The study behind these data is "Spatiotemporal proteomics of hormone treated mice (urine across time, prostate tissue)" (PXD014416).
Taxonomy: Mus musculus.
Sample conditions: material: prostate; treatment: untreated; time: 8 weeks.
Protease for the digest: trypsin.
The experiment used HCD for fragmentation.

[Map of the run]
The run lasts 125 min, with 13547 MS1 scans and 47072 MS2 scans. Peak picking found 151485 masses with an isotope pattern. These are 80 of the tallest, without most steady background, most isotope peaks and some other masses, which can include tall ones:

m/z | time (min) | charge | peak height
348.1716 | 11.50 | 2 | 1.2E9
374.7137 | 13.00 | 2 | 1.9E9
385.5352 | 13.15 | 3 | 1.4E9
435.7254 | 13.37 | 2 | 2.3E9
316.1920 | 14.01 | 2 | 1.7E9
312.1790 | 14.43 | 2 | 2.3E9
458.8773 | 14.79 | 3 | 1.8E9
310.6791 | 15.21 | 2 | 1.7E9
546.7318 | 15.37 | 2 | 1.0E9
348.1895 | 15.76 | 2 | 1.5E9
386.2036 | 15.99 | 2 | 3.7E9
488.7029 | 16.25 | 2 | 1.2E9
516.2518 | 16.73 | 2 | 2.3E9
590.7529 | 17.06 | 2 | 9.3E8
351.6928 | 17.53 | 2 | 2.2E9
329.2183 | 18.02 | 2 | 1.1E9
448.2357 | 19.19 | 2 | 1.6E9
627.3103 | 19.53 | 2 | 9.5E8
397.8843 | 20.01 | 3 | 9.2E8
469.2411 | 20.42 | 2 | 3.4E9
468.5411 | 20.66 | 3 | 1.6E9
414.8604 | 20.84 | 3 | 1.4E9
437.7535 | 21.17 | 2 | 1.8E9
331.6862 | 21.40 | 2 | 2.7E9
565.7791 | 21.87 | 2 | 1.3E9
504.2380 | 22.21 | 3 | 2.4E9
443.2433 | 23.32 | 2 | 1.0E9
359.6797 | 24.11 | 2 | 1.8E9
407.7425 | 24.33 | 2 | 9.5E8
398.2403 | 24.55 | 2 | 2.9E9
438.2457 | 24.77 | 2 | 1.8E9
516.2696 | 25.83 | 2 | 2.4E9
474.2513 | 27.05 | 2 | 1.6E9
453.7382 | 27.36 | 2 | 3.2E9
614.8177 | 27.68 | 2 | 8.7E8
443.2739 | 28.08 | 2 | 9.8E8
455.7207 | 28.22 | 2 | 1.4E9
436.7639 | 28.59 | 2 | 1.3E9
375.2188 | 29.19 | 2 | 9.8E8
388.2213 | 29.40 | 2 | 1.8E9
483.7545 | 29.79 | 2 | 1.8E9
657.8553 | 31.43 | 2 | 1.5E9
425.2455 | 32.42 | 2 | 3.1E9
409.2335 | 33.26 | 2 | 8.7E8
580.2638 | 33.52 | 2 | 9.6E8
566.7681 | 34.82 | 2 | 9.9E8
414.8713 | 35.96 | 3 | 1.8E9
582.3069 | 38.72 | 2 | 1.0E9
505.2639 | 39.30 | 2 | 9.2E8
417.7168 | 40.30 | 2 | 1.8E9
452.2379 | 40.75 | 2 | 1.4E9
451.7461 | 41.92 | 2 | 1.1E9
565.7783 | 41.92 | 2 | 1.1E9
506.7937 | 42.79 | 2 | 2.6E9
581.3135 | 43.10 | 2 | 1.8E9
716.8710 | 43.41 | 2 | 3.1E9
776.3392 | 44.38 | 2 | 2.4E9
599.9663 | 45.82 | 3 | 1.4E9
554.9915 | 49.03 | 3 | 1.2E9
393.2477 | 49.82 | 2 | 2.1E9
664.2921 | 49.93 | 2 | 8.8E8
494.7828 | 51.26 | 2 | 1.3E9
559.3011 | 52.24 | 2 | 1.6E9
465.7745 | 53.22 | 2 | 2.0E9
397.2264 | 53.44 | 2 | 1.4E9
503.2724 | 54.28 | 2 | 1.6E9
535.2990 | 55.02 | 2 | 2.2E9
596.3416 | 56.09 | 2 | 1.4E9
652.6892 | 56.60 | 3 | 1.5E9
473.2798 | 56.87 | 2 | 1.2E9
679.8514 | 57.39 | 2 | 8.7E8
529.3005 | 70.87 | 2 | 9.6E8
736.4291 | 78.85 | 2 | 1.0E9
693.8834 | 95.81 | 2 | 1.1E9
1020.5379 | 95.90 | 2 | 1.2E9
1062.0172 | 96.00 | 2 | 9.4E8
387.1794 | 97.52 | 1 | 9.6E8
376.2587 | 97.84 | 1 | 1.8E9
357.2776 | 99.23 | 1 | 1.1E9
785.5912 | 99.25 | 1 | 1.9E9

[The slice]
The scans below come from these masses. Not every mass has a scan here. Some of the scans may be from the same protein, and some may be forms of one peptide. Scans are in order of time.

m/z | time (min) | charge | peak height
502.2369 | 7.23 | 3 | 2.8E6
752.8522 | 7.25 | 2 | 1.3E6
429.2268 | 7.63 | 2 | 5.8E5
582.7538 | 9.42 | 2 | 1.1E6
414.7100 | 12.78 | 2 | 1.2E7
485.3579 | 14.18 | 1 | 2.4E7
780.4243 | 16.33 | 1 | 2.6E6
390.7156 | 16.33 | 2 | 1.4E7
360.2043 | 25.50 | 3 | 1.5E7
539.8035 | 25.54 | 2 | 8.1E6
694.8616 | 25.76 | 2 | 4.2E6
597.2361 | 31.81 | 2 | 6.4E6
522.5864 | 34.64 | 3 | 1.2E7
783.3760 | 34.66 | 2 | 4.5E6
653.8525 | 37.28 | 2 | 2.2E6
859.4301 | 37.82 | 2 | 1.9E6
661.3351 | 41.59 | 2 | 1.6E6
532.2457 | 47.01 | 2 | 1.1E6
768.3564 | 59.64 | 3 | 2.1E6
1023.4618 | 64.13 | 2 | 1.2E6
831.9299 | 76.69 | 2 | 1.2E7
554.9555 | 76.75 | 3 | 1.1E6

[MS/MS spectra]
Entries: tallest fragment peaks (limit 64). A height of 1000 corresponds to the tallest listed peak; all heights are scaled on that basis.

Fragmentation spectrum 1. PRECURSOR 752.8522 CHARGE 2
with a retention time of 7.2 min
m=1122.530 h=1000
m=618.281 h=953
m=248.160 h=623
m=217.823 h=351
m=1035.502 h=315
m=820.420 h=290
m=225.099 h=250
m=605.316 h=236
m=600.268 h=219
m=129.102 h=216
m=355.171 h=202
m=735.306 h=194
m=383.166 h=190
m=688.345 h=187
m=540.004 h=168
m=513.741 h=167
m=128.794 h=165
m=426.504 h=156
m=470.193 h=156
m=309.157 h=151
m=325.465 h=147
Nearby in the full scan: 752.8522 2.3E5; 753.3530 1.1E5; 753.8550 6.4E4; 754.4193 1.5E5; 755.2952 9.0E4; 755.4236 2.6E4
Best candidate: ASSHSSQSQGGGSVTK (0.90)
From: Prelamin-A/C (Lmna, P48678)
Peak labels:
mz,ion
129.10,y1-18
225.10,internal-SH
248.16,y2
355.17,a4
383.17,b4
470.19,b5
605.32,y7
820.42,y9
1035.50,y11
1122.53,y12

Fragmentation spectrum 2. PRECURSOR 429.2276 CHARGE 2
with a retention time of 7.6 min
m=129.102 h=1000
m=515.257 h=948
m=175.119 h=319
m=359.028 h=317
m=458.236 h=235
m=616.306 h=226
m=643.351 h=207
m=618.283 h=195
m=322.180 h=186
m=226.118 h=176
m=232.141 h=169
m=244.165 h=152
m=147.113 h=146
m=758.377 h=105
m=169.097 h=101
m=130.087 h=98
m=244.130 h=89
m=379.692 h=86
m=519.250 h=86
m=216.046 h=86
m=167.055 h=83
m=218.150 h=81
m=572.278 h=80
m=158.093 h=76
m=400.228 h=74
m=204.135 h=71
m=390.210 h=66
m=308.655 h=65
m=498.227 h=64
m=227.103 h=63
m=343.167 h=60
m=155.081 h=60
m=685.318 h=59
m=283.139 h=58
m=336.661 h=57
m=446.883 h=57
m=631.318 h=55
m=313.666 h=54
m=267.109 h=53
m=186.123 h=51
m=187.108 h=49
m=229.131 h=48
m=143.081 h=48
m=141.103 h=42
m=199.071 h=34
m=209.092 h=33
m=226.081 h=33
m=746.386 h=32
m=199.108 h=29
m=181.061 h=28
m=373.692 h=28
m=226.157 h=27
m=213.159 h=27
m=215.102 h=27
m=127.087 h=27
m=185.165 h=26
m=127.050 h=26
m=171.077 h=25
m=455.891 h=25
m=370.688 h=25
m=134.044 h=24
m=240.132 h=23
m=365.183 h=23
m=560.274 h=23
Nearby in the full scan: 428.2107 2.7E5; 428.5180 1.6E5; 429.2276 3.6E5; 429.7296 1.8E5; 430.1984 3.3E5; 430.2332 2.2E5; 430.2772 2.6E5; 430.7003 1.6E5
Best candidate: VDKGPEGR (0.99)
From: Smoothelin (Smtn, Q921U8)
Peak labels:
mz,ion
158.09,y1-17
175.12,y1
187.11,a2
215.10,b2
232.14,y2
240.13,b5-18^2+
322.18,y6^2+
343.17,y3-18
370.69,y7-18^2+
379.69,y7^2+
458.24,y4
498.23,y5-17
515.26,y5
643.35,y6
758.38,y7

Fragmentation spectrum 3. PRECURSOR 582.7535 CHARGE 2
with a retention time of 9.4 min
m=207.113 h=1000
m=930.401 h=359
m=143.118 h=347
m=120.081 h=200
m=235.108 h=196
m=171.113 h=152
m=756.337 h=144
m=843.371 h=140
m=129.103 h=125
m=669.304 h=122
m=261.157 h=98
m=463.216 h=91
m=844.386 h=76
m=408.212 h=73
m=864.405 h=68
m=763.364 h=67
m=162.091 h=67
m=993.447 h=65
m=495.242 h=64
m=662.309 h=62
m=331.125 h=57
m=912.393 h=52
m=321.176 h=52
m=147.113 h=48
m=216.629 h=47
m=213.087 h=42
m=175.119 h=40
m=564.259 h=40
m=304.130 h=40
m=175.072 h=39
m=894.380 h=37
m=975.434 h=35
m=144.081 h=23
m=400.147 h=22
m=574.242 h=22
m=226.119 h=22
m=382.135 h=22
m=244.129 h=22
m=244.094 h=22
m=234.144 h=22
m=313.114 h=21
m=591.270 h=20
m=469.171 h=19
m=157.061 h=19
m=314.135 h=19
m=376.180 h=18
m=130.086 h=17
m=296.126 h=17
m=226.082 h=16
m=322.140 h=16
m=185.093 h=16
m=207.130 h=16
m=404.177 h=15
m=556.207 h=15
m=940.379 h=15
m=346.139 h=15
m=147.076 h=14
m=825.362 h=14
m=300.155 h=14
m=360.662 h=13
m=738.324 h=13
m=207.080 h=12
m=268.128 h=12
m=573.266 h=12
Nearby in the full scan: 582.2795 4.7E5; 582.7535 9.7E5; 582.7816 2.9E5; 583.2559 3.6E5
Best candidate: SFSSSSSSSSSK (0.99)
From: Smoothelin (Smtn, Q921U8)
Peak labels:
mz,ion
120.08,F immonium
129.10,y1-18
130.09,y1-17
147.08,internal-SS-28
147.11,y1
157.06,internal-SS-18
175.07,internal-SS
207.11,a2
234.14,y2
235.11,b2
304.13,b3-18
321.18,y3
322.14,b3
408.21,y4
495.24,y5
564.26,y6-18
574.24,precursor-17^2+
669.30,y7
738.32,y8-18
756.34,y8
825.36,y9-18
843.37,y9
912.39,y10-18
930.40,y10
Likely co-fragmented peptide: AVETTAQSDNK, 2+, precursor 582.28. Ions: b2 171.11, y2 261.16, b3 300.16, y3 376.18, y4 463.22, y5 591.27, y6 662.31, y7 763.36, y8 864.41, y9 993.45

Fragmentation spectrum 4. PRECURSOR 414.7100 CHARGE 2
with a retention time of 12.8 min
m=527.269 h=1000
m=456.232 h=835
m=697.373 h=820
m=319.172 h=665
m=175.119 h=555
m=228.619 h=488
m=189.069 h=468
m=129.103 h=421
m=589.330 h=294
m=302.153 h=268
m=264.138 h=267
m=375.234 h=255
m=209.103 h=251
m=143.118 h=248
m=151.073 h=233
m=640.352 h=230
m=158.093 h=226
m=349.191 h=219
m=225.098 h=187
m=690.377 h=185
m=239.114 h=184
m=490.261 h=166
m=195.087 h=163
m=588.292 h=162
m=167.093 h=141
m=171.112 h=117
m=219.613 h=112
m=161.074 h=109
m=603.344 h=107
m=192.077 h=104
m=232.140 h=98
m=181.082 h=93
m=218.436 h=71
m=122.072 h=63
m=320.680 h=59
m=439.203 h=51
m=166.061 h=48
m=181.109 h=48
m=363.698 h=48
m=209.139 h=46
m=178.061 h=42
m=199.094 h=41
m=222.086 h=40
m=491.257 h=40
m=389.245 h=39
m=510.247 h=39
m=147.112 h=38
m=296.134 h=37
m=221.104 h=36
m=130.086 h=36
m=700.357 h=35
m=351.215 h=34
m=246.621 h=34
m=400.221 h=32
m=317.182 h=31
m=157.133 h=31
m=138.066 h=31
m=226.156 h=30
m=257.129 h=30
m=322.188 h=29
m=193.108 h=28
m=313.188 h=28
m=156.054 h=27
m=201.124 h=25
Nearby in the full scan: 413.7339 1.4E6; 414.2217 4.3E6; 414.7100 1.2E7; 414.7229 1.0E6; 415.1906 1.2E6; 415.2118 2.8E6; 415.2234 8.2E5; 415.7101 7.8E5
Best candidate: MGLAHSGR (0.99)
From: Cell adhesion molecule CEACAM10 (Ceacam10, Q61400)
Peak labels:
mz,ion
143.12,internal-GL-28
158.09,y1-17
161.07,a2
171.11,internal-GL
175.12,y1
181.11,internal-AH-28
189.07,b2
209.10,internal-AH
219.61,y4-18^2+
225.10,internal-HS
228.62,y4^2+
232.14,y2
246.62,b5-18^2+
264.14,y5^2+
296.13,internal-AHS
302.15,b3
319.17,y3
320.68,y6^2+
322.19,internal-LAH
349.19,y7^2+
439.20,y4-17
456.23,y4
510.25,b5
527.27,y5
640.35,y6
697.37,y7

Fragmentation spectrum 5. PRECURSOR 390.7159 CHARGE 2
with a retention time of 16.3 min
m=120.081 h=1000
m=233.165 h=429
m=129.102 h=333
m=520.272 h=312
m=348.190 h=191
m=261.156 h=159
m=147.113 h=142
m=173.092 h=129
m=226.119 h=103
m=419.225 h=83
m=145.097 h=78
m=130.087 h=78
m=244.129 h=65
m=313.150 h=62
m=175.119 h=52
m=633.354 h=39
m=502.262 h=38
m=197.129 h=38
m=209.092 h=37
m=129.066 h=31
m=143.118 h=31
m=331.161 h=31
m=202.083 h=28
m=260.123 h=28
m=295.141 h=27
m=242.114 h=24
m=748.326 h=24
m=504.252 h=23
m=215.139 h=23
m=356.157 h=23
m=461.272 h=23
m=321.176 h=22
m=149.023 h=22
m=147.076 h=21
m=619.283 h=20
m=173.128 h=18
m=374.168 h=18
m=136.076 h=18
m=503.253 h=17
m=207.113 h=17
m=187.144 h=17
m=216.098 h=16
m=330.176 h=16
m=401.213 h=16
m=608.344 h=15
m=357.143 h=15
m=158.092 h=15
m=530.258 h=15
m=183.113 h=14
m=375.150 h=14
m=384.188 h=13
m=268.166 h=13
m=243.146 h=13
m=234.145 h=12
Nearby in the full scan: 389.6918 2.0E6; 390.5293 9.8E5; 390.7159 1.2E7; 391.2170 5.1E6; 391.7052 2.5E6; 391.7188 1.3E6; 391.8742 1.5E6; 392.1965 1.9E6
Best candidate: FITASNK (0.99)
From: Cell adhesion molecule CEACAM10 (Ceacam10, Q61400)
Peak labels:
mz,ion
120.08,F immonium
129.10,y1-18
130.09,y1-17
145.10,internal-TA-28
147.11,y1
173.09,internal-TA
187.14,internal-IT-28
197.13,internal-IT-18
202.08,internal-SN
215.14,internal-IT
233.17,a2
242.11,internal-TAS-18
243.15,b2-18
244.13,y2-17
260.12,internal-TAS
261.16,b2
330.18,y3-18
331.16,y3-17
348.19,y3
374.17,internal-TASN
401.21,y4-18
419.23,y4
502.26,b5-18
503.25,y5-17
520.27,b5
633.35,y6

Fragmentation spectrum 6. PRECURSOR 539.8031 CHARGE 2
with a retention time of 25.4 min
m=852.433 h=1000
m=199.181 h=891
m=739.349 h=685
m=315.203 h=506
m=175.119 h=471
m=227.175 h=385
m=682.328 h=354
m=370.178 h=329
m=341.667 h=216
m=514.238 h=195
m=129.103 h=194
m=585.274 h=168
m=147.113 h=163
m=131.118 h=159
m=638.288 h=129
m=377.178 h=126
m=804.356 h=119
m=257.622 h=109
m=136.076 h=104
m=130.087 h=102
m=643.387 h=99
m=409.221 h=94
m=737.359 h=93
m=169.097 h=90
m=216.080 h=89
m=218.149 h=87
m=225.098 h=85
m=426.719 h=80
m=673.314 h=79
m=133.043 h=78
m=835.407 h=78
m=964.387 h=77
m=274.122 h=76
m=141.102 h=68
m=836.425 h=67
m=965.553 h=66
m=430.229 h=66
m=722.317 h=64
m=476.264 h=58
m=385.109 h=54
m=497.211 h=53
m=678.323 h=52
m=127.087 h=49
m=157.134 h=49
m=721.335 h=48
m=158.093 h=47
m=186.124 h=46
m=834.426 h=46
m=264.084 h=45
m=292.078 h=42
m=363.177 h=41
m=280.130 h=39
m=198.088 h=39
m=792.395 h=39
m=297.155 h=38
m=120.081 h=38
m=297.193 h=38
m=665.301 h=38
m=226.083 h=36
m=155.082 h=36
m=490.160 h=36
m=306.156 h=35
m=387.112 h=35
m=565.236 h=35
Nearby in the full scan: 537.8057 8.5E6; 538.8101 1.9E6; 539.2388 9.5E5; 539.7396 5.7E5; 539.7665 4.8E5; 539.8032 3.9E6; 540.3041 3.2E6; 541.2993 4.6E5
Best candidate: IILGPAHSDR (0.99)
From: Cell adhesion molecule CEACAM10 (Ceacam10, Q61400)
Peak labels:
mz,ion
127.09,internal-GP-28
141.10,internal-PA-28
155.08,internal-GP
158.09,y1-17
169.10,internal-PA
175.12,y1
199.18,a2
225.10,internal-HS
227.18,b2
306.16,internal-PAH
341.67,y6^2+
363.18,internal-GPAH
370.18,y7^2+
377.18,y3
426.72,y8^2+
497.21,y4-17
514.24,y4
585.27,y5
665.30,y6-17
682.33,y6
721.34,y7-18
722.32,y7-17
739.35,y7
834.43,y8-18
835.41,y8-17
852.43,y8
Likely co-fragmented peptide: IC[Carbamidomethyl]MNEDPAK, 2+, precursor 539.24. Ions: y1 147.11, y2 218.15, b2 274.12, y3 315.20, y4 430.23, y6 673.31, y7 804.36, y8 964.39

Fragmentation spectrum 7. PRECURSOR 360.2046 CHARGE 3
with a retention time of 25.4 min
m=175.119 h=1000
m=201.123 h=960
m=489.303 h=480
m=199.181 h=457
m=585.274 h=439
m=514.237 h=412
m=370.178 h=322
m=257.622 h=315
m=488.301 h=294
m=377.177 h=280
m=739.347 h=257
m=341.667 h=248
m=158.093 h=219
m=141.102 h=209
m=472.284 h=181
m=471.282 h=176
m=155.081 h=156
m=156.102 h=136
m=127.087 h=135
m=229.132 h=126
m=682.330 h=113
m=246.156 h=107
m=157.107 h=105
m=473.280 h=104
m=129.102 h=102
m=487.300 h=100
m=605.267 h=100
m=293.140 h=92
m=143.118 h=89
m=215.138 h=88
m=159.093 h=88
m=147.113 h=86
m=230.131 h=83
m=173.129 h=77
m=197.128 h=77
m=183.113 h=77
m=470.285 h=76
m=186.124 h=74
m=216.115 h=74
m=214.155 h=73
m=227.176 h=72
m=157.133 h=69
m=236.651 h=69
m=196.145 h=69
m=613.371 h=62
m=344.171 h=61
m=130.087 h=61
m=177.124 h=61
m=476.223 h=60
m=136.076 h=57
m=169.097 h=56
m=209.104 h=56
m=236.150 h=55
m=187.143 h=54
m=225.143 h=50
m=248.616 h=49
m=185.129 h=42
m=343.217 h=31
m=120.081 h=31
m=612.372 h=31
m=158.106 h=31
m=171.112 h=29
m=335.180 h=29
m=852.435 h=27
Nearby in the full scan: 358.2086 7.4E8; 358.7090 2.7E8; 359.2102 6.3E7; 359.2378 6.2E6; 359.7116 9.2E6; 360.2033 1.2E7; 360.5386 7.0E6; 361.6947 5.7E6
Same neutral mass as scan 6, in a different charge state and at about the same time. Recurring here: that scan's y3, y4, y5, y6, y6^2+, y7, y7^2+ and y8.
Best candidate: IILGPAHSDR (0.99)
From: Cell adhesion molecule CEACAM10 (Ceacam10, Q61400)
Peak labels:
mz,ion
127.09,internal-GP-28
141.10,internal-PA-28
143.12,internal-LG-28
155.08,internal-GP
157.11,y1-18
158.09,y1-17
169.10,internal-PA
171.11,internal-LG
175.12,y1
199.18,a2
209.10,internal-AH
227.18,b2
248.62,y4-18^2+
257.62,y4^2+
293.14,y5^2+
341.67,y6^2+
370.18,y7^2+
377.18,y3
514.24,y4
585.27,y5
682.33,y6
739.35,y7
852.44,y8

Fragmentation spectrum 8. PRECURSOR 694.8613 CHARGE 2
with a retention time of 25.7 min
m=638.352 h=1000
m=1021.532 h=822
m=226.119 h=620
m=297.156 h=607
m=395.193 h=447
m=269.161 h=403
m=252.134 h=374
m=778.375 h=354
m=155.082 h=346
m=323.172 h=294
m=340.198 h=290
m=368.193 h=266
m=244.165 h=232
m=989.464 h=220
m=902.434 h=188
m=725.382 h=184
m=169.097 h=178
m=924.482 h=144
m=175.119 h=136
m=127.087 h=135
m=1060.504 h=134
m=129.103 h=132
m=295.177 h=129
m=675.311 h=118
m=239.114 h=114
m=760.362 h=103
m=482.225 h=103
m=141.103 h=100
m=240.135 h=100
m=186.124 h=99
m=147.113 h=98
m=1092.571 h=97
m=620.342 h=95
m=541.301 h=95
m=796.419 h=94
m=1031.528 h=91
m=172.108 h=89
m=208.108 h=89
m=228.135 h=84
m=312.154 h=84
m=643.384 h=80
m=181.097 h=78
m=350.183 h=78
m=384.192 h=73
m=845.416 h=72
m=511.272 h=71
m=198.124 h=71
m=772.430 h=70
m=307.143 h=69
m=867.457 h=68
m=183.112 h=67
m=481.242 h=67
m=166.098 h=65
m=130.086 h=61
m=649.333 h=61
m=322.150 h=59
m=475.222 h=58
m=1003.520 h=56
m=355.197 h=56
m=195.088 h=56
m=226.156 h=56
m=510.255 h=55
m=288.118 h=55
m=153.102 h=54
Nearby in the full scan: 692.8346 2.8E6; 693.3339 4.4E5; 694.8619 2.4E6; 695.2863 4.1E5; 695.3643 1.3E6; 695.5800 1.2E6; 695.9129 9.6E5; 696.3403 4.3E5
Best candidate: GPAAAPGAASPPAEPK (0.99)
From: Ubiquilin-2 (Ubqln2, Q9QZM0)
Peak labels:
mz,ion
127.09,a2
129.10,y1-18
130.09,y1-17
141.10,internal-PA-28
147.11,y1
155.08,b2
169.10,internal-PA
198.12,a3
208.11,b3-18
226.12,b3
226.16,y2-18
240.14,internal-PAA
244.17,y2
269.16,a4
297.16,b4
340.20,a5
350.18,b5-18
355.20,y3-18
368.19,b5
395.19,internal-PPAE
481.24,internal-PGAASP
511.27,y11^2+
541.30,y5
620.34,y6-18
638.35,y6
725.38,y7
796.42,y8
867.46,y9
924.48,y10
1003.52,y11-18
1021.53,y11
1092.57,y12

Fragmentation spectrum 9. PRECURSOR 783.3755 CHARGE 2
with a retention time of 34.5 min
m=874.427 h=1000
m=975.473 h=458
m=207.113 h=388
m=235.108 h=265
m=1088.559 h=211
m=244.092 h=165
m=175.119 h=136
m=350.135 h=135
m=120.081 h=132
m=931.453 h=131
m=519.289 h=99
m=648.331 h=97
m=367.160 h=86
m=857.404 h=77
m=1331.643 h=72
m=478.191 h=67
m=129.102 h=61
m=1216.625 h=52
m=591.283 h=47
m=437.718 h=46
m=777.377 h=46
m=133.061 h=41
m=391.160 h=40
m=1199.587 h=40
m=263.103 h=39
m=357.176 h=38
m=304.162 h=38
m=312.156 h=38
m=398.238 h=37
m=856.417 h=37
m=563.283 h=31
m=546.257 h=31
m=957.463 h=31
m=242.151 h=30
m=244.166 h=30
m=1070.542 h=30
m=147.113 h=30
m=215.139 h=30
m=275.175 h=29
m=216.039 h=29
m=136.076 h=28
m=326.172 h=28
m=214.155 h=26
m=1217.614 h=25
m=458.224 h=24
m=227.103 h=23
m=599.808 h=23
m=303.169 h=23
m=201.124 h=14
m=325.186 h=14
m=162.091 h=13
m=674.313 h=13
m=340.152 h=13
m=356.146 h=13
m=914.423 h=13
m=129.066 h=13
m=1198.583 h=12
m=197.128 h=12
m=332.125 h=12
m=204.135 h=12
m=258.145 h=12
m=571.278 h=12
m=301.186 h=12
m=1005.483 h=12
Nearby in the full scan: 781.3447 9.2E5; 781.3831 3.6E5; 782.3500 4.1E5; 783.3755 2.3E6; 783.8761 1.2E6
Best candidate: SFDQLTPEESKER (0.99)
From: Calumenin (Calu, O35887)
Peak labels:
mz,ion
120.08,F immonium
175.12,y1
197.13,internal-LT-18
207.11,a2
214.16,internal-QL-28
215.14,internal-LT
227.10,internal-PE
235.11,b2
242.15,internal-QL
244.09,internal-DQ
258.15,internal-KE
263.10,internal-FD
304.16,y2
332.13,b3-18
350.14,b3
356.15,internal-PEE
357.18,internal-DQL
391.16,internal-FDQ
437.72,y7^2+
458.22,internal-DQLT
478.19,b4
519.29,y4
563.28,a5
591.28,b5
599.81,y10-18^2+
648.33,y5
674.31,b6-18
777.38,y6
856.42,y7-18
857.40,y7-17
874.43,y7
957.46,y8-18
975.47,y8
1070.54,y9-18
1088.56,y9
1199.59,y10-17
1216.63,y10
1331.64,y11

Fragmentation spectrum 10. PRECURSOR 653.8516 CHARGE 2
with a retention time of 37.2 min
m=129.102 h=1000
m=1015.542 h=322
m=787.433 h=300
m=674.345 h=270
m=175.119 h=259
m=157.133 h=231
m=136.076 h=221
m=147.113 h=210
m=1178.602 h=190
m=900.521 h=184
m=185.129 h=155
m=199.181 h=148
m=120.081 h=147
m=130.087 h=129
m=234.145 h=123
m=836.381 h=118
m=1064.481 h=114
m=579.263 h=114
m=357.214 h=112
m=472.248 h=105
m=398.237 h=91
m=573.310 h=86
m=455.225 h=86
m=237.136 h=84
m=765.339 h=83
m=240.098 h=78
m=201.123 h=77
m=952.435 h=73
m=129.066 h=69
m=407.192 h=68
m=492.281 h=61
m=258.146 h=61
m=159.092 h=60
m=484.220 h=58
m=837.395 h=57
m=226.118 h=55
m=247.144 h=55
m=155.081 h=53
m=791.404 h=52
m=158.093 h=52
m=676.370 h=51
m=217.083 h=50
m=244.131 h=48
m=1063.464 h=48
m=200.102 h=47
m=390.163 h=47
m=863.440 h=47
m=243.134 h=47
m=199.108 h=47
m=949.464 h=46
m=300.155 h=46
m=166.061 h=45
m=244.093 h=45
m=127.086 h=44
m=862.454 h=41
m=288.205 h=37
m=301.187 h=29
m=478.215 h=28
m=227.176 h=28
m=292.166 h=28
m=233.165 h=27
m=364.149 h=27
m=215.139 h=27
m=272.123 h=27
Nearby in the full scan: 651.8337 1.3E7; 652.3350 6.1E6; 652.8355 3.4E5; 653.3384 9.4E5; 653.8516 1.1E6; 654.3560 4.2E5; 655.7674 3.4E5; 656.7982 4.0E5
Best candidate: KYDIITTPAER (0.99)
From: Membrane protein FAM174B (Fam174b, Q8K064)
Peak labels:
mz,ion
136.08,Y immonium
158.09,y1-17
175.12,y1
292.17,b2
300.16,internal-TTP
390.16,b3-17
407.19,b3
455.23,y4-17
472.25,y4
573.31,y5
674.35,y6
787.43,y7
900.52,y8
1015.54,y9
1178.60,y10

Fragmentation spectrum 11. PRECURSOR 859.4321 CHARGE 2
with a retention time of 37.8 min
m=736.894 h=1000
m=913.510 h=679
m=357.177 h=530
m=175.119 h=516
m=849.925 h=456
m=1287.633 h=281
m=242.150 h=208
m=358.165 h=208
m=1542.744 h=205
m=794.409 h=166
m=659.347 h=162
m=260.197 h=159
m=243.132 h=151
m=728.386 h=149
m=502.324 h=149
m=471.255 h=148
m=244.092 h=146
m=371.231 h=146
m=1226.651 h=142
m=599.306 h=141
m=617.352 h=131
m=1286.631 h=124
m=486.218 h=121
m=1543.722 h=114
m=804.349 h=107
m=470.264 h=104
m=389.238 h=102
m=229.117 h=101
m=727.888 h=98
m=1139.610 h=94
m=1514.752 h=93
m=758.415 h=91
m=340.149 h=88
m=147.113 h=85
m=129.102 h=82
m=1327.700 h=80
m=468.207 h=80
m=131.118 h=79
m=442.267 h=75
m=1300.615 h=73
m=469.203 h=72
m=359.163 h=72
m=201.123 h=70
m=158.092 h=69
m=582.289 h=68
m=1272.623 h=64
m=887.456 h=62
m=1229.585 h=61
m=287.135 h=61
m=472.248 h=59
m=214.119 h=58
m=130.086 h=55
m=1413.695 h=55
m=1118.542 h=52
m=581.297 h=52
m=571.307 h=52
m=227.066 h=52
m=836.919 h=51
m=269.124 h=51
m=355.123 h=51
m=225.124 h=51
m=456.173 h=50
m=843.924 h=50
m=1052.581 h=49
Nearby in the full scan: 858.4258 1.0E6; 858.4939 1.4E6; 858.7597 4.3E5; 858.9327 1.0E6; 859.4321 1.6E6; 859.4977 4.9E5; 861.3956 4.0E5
Best candidate: EDQTSSRPGSLAALER isolated at M+1 (0.90)
From: Smoothelin (Smtn, Q921U8)
Peak labels:
mz,ion
158.09,y1-17
175.12,y1
201.12,internal-SL
225.12,internal-LE-18
227.07,b2-18
243.13,internal-LE
244.09,internal-DQ
287.14,y2-17
355.12,b3-18
456.17,b4-18
471.26,y4-17
727.89,y14-18^2+
728.39,y14-17^2+
736.89,y14^2+
794.41,y15^2+
804.35,b7
849.93,precursor-18^2+
913.51,y9
1052.58,y10-17
1139.61,y11-17
1226.65,y12-17
1229.59,b12
1272.62,a13
1300.62,b13
1327.70,y13-17
1413.70,b14
1514.75,a15
1542.74,b15

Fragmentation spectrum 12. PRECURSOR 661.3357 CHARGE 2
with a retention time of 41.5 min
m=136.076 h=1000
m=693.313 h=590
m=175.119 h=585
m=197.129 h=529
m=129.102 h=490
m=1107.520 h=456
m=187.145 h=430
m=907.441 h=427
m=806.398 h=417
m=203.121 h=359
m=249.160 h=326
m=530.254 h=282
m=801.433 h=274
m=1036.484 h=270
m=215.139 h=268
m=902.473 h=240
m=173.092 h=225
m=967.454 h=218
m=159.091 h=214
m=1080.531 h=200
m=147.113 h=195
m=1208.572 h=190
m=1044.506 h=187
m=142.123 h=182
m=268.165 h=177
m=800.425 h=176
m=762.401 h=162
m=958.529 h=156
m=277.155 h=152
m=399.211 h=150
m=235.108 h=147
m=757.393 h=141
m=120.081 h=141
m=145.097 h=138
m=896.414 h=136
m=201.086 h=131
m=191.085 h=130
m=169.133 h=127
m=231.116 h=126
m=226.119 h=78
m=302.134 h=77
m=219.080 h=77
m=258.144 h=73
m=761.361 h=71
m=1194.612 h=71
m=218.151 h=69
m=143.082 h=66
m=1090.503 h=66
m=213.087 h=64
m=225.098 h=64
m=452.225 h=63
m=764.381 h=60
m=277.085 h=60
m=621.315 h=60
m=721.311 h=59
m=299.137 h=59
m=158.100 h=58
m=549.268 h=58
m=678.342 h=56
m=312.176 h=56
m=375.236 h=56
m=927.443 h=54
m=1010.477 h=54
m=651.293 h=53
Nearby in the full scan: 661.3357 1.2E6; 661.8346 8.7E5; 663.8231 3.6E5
Best candidate: ITAETLYMSHR (0.90)
From: Extended synaptotagmin-1 (Esyt1, Q3U7R1)
Peak labels:
mz,ion
136.08,Y immonium
145.10,internal-TA-28
173.09,internal-TA
175.12,y1
187.15,a2
191.09,internal-MS-28
197.13,b2-18
201.09,internal-AE
215.14,b2
219.08,internal-MS
225.10,internal-SH
249.16,internal-LY-28
268.17,b3-18
277.16,internal-LY
302.13,internal-TAE
312.18,y2
399.21,y3
530.25,y4
693.31,y5
806.40,y6
907.44,y7
1010.48,b9
1036.48,y8
1090.50,y9-17
1107.52,y9
1208.57,y10

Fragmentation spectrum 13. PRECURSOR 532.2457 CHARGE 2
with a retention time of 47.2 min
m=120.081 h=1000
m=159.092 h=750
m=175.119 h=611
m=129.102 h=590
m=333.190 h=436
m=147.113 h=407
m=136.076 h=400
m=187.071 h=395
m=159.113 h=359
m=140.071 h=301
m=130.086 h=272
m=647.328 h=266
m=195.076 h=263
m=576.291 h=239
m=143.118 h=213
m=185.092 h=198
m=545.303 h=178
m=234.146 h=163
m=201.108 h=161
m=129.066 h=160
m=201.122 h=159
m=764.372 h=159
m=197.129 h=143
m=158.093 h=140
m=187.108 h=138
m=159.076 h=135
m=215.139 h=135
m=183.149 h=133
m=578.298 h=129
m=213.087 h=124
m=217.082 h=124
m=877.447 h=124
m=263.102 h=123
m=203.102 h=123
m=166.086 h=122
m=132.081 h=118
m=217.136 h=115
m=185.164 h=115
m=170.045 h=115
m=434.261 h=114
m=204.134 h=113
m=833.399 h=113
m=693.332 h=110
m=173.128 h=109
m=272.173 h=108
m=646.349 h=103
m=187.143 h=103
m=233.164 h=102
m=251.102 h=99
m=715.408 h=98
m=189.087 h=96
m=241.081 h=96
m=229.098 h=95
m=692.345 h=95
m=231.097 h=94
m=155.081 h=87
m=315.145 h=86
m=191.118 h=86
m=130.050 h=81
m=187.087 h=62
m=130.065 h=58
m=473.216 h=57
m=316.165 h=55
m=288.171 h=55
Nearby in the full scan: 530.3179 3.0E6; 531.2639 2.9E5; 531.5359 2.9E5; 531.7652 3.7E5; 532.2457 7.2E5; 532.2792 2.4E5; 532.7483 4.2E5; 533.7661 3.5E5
Best candidate: ETGEAGWWK (0.99)
From: CD2-associated protein (Cd2ap, Q9JLQ0)
Peak labels:
mz,ion
129.10,y1-18
130.09,y1-17
147.11,y1
159.09,W immonium
203.10,a2
213.09,b2-18
231.10,b2
315.15,internal-AGW
316.17,y2-17
333.19,y2
576.29,y4
647.33,y5
833.40,y7

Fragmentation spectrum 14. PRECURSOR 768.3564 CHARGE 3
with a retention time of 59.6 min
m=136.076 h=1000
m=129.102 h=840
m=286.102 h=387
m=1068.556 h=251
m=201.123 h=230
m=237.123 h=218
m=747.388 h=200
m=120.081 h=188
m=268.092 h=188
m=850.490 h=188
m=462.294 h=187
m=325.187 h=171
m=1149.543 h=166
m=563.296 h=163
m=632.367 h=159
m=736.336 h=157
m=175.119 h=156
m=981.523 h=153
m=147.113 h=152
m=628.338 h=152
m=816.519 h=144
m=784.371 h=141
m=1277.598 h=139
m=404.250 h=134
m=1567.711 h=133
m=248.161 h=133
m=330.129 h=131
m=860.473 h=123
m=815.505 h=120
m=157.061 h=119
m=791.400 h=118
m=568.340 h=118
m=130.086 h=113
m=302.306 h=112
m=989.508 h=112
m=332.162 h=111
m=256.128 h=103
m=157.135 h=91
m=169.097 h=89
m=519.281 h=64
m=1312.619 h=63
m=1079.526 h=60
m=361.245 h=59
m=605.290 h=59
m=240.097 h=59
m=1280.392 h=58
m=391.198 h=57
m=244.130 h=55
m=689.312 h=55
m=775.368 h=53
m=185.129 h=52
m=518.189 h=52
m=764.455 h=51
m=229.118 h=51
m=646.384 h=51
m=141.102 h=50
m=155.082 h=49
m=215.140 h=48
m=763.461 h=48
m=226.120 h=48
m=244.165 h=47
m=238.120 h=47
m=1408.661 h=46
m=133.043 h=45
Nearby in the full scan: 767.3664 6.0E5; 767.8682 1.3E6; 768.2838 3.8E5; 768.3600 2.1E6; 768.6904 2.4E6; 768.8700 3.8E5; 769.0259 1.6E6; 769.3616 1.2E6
Best candidate: FKDDVMPGTYC[Carbamidomethyl]EIDLDKEK (0.99)
From: Transmembrane 9 superfamily member 3 (Tm9sf3, Q9ET30)
Peak labels:
mz,ion
120.08,F immonium
129.10,y1-18
130.09,y1-17
133.04,C(cam) immonium
136.08,Y immonium
147.11,y1
238.12,internal-PGT-18
256.13,internal-PGT
330.13,internal-DDV
391.20,b3
404.25,y3
518.19,internal-C[Carbamidomethyl]EID
519.28,y4
605.29,b5
632.37,y5
736.34,b6
747.39,y6
775.37,y13-18^2+
784.37,y13^2+
860.47,y7
989.51,y8
1149.54,y9
1312.62,y10
1567.71,y13
Likely co-fragmented peptide: DSTYSMSSTLTLTK, 2+, precursor 767.87. Ions: y2 248.16, y3 361.25, y4 462.29, y7 763.46, y8 850.49, y9 981.52, y10 1068.56

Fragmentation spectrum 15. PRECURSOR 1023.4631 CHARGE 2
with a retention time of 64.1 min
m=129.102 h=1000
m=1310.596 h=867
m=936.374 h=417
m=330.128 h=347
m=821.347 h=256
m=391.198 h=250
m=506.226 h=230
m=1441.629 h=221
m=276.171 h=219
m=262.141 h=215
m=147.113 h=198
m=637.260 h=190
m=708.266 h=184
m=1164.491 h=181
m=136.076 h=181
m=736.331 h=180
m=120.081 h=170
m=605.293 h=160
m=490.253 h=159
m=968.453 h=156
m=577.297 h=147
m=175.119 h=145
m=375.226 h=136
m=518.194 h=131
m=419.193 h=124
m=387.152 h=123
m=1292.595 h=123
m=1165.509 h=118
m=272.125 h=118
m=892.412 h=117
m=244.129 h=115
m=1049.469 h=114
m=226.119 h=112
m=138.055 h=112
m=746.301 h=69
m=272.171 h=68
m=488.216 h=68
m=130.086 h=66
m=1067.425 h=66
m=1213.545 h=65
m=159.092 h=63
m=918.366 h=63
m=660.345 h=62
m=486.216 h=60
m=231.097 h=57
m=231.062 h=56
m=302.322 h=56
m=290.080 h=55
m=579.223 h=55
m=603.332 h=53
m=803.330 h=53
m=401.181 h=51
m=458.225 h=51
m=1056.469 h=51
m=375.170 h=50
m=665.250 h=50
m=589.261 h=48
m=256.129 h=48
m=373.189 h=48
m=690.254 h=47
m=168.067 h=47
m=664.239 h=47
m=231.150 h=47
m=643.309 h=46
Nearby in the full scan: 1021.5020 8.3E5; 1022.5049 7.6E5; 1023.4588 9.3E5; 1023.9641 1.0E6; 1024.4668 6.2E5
Compared with scan 14, the neutral mass is about 257.14 Da lighter. Shared peaks include scan 14's b3, b5, b6 and y1. Shifted by that mass: that scan's y4 to 262.14 (y2 here), y5 to 375.23 (y3 here), y6 to 490.25 (y4 here), y7 to 603.33 (y5 here), y9 to 892.41 (y7 here).
Best candidate: FKDDVMPGTYC[Carbamidomethyl]EIDLDK (0.99)
From: Transmembrane 9 superfamily member 3 (Tm9sf3, Q9ET30)
Peak labels:
mz,ion
120.08,F immonium
129.10,y1-18
130.09,y1-17
136.08,Y immonium
147.11,y1
231.06,internal-DD
244.13,y2-18
256.13,internal-PGT
262.14,y2
276.17,b2
290.08,internal-C[Carbamidomethyl]E
330.13,internal-DDV
373.19,b3-18
375.23,y3
391.20,b3
419.19,internal-PGTY
458.23,internal-KDDV
488.22,b4-18
490.25,y4
506.23,b4
518.19,internal-C[Carbamidomethyl]EID
577.30,a5
579.22,internal-PGTYC[Carbamidomethyl]
603.33,y5
605.29,b5
708.27,internal-PGTYC[Carbamidomethyl]E
736.33,b6
892.41,y7
1213.55,y10
1292.60,y11-18
1310.60,y11
1441.63,y12

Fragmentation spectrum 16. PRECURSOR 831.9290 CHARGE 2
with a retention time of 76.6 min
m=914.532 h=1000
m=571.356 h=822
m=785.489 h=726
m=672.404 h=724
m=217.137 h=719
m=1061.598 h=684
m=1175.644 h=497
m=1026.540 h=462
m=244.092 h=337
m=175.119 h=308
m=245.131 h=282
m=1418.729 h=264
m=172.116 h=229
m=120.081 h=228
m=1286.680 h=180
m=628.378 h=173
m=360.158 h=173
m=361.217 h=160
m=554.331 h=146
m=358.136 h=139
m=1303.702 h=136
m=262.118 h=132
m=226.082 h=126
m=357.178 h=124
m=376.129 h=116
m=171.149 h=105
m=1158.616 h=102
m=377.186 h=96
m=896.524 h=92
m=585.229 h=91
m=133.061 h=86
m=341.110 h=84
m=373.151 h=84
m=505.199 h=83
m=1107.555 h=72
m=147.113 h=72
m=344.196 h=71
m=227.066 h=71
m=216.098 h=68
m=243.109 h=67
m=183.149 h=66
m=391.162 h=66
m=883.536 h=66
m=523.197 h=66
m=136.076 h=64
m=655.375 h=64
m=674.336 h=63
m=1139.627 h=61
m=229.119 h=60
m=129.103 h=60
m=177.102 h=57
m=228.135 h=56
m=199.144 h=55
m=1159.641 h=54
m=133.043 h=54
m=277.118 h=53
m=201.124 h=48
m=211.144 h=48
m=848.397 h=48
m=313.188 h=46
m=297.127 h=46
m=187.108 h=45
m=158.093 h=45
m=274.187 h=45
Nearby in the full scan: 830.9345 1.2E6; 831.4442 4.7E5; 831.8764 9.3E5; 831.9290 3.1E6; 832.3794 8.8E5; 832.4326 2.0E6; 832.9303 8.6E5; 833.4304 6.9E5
Best candidate: MLDQNFEITPISVR (0.99)
From: Cell adhesion molecule CEACAM10 (Ceacam10, Q61400)
Peak labels:
mz,ion
120.08,F immonium
158.09,y1-17
175.12,y1
183.15,internal-PI-28
187.11,internal-SV
201.12,internal-IS
211.14,internal-PI
216.10,internal-DQ-28
217.14,a2
229.12,internal-LD
243.11,internal-QN
244.09,internal-DQ
245.13,b2
262.12,internal-NF
274.19,y2
277.12,internal-FE
344.20,y3-17
357.18,internal-LDQ
358.14,internal-DQN
360.16,b3
361.22,y3
373.15,internal-NFE-18
391.16,internal-NFE
554.33,y5-17
571.36,y5
585.23,b5-17
655.38,y6-17
672.40,y6
785.49,y7
896.52,y8-18
914.53,y8
1061.60,y9
1158.62,y10-17
1175.64,y10
1286.68,y11-17
1303.70,y11
1418.73,y12

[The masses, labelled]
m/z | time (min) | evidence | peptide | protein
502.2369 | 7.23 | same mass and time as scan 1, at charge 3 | ASSHSSQSQGGGSVTK | Lmna
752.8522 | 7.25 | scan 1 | ASSHSSQSQGGGSVTK | Lmna
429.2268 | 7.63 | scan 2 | VDKGPEGR | Smtn
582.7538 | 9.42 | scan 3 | SFSSSSSSSSSK | Smtn
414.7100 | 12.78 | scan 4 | MGLAHSGR | Ceacam10
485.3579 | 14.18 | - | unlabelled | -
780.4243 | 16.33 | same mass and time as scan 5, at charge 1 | FITASNK | Ceacam10
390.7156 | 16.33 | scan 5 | FITASNK | Ceacam10
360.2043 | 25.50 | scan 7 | IILGPAHSDR | Ceacam10
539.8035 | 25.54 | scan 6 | IILGPAHSDR | Ceacam10
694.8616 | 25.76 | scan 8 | GPAAAPGAASPPAEPK | Ubqln2
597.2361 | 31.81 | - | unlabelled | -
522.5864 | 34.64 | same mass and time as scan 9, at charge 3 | SFDQLTPEESKER | Calu
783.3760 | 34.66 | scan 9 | SFDQLTPEESKER | Calu
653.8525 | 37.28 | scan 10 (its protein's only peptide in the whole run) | KYDIITTPAER | Fam174b (rests on one peptide)
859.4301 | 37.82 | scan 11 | EDQTSSRPGSLAALER isolated at M+1 | Smtn
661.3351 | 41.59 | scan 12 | ITAETLYMSHR | Esyt1
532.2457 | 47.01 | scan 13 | ETGEAGWWK | Cd2ap
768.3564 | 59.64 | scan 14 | FKDDVMPGTYC[Carbamidomethyl]EIDLDKEK | Tm9sf3
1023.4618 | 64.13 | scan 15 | FKDDVMPGTYC[Carbamidomethyl]EIDLDK | Tm9sf3
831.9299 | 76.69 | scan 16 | MLDQNFEITPISVR | Ceacam10
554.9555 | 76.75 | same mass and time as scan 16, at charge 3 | MLDQNFEITPISVR | Ceacam10

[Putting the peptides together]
- Scans 2, 3 and 11: 3 peptides of Smoothelin (Smtn, Q921U8). These scans cover residues 566-573, 711-722 and 731-746 of its 923 residues.
- Scans 4, 5, 6, 7 and 16: 4 peptides of Cell adhesion molecule CEACAM10 (Ceacam10, Q61400). These scans cover residues 91-98, 124-137 and 202-218 of its 265 residues.
- Scans 14 and 15: 2 peptides of Transmembrane 9 superfamily member 3 (Tm9sf3, Q9ET30). These scans cover residues 96-114 of its 587 residues.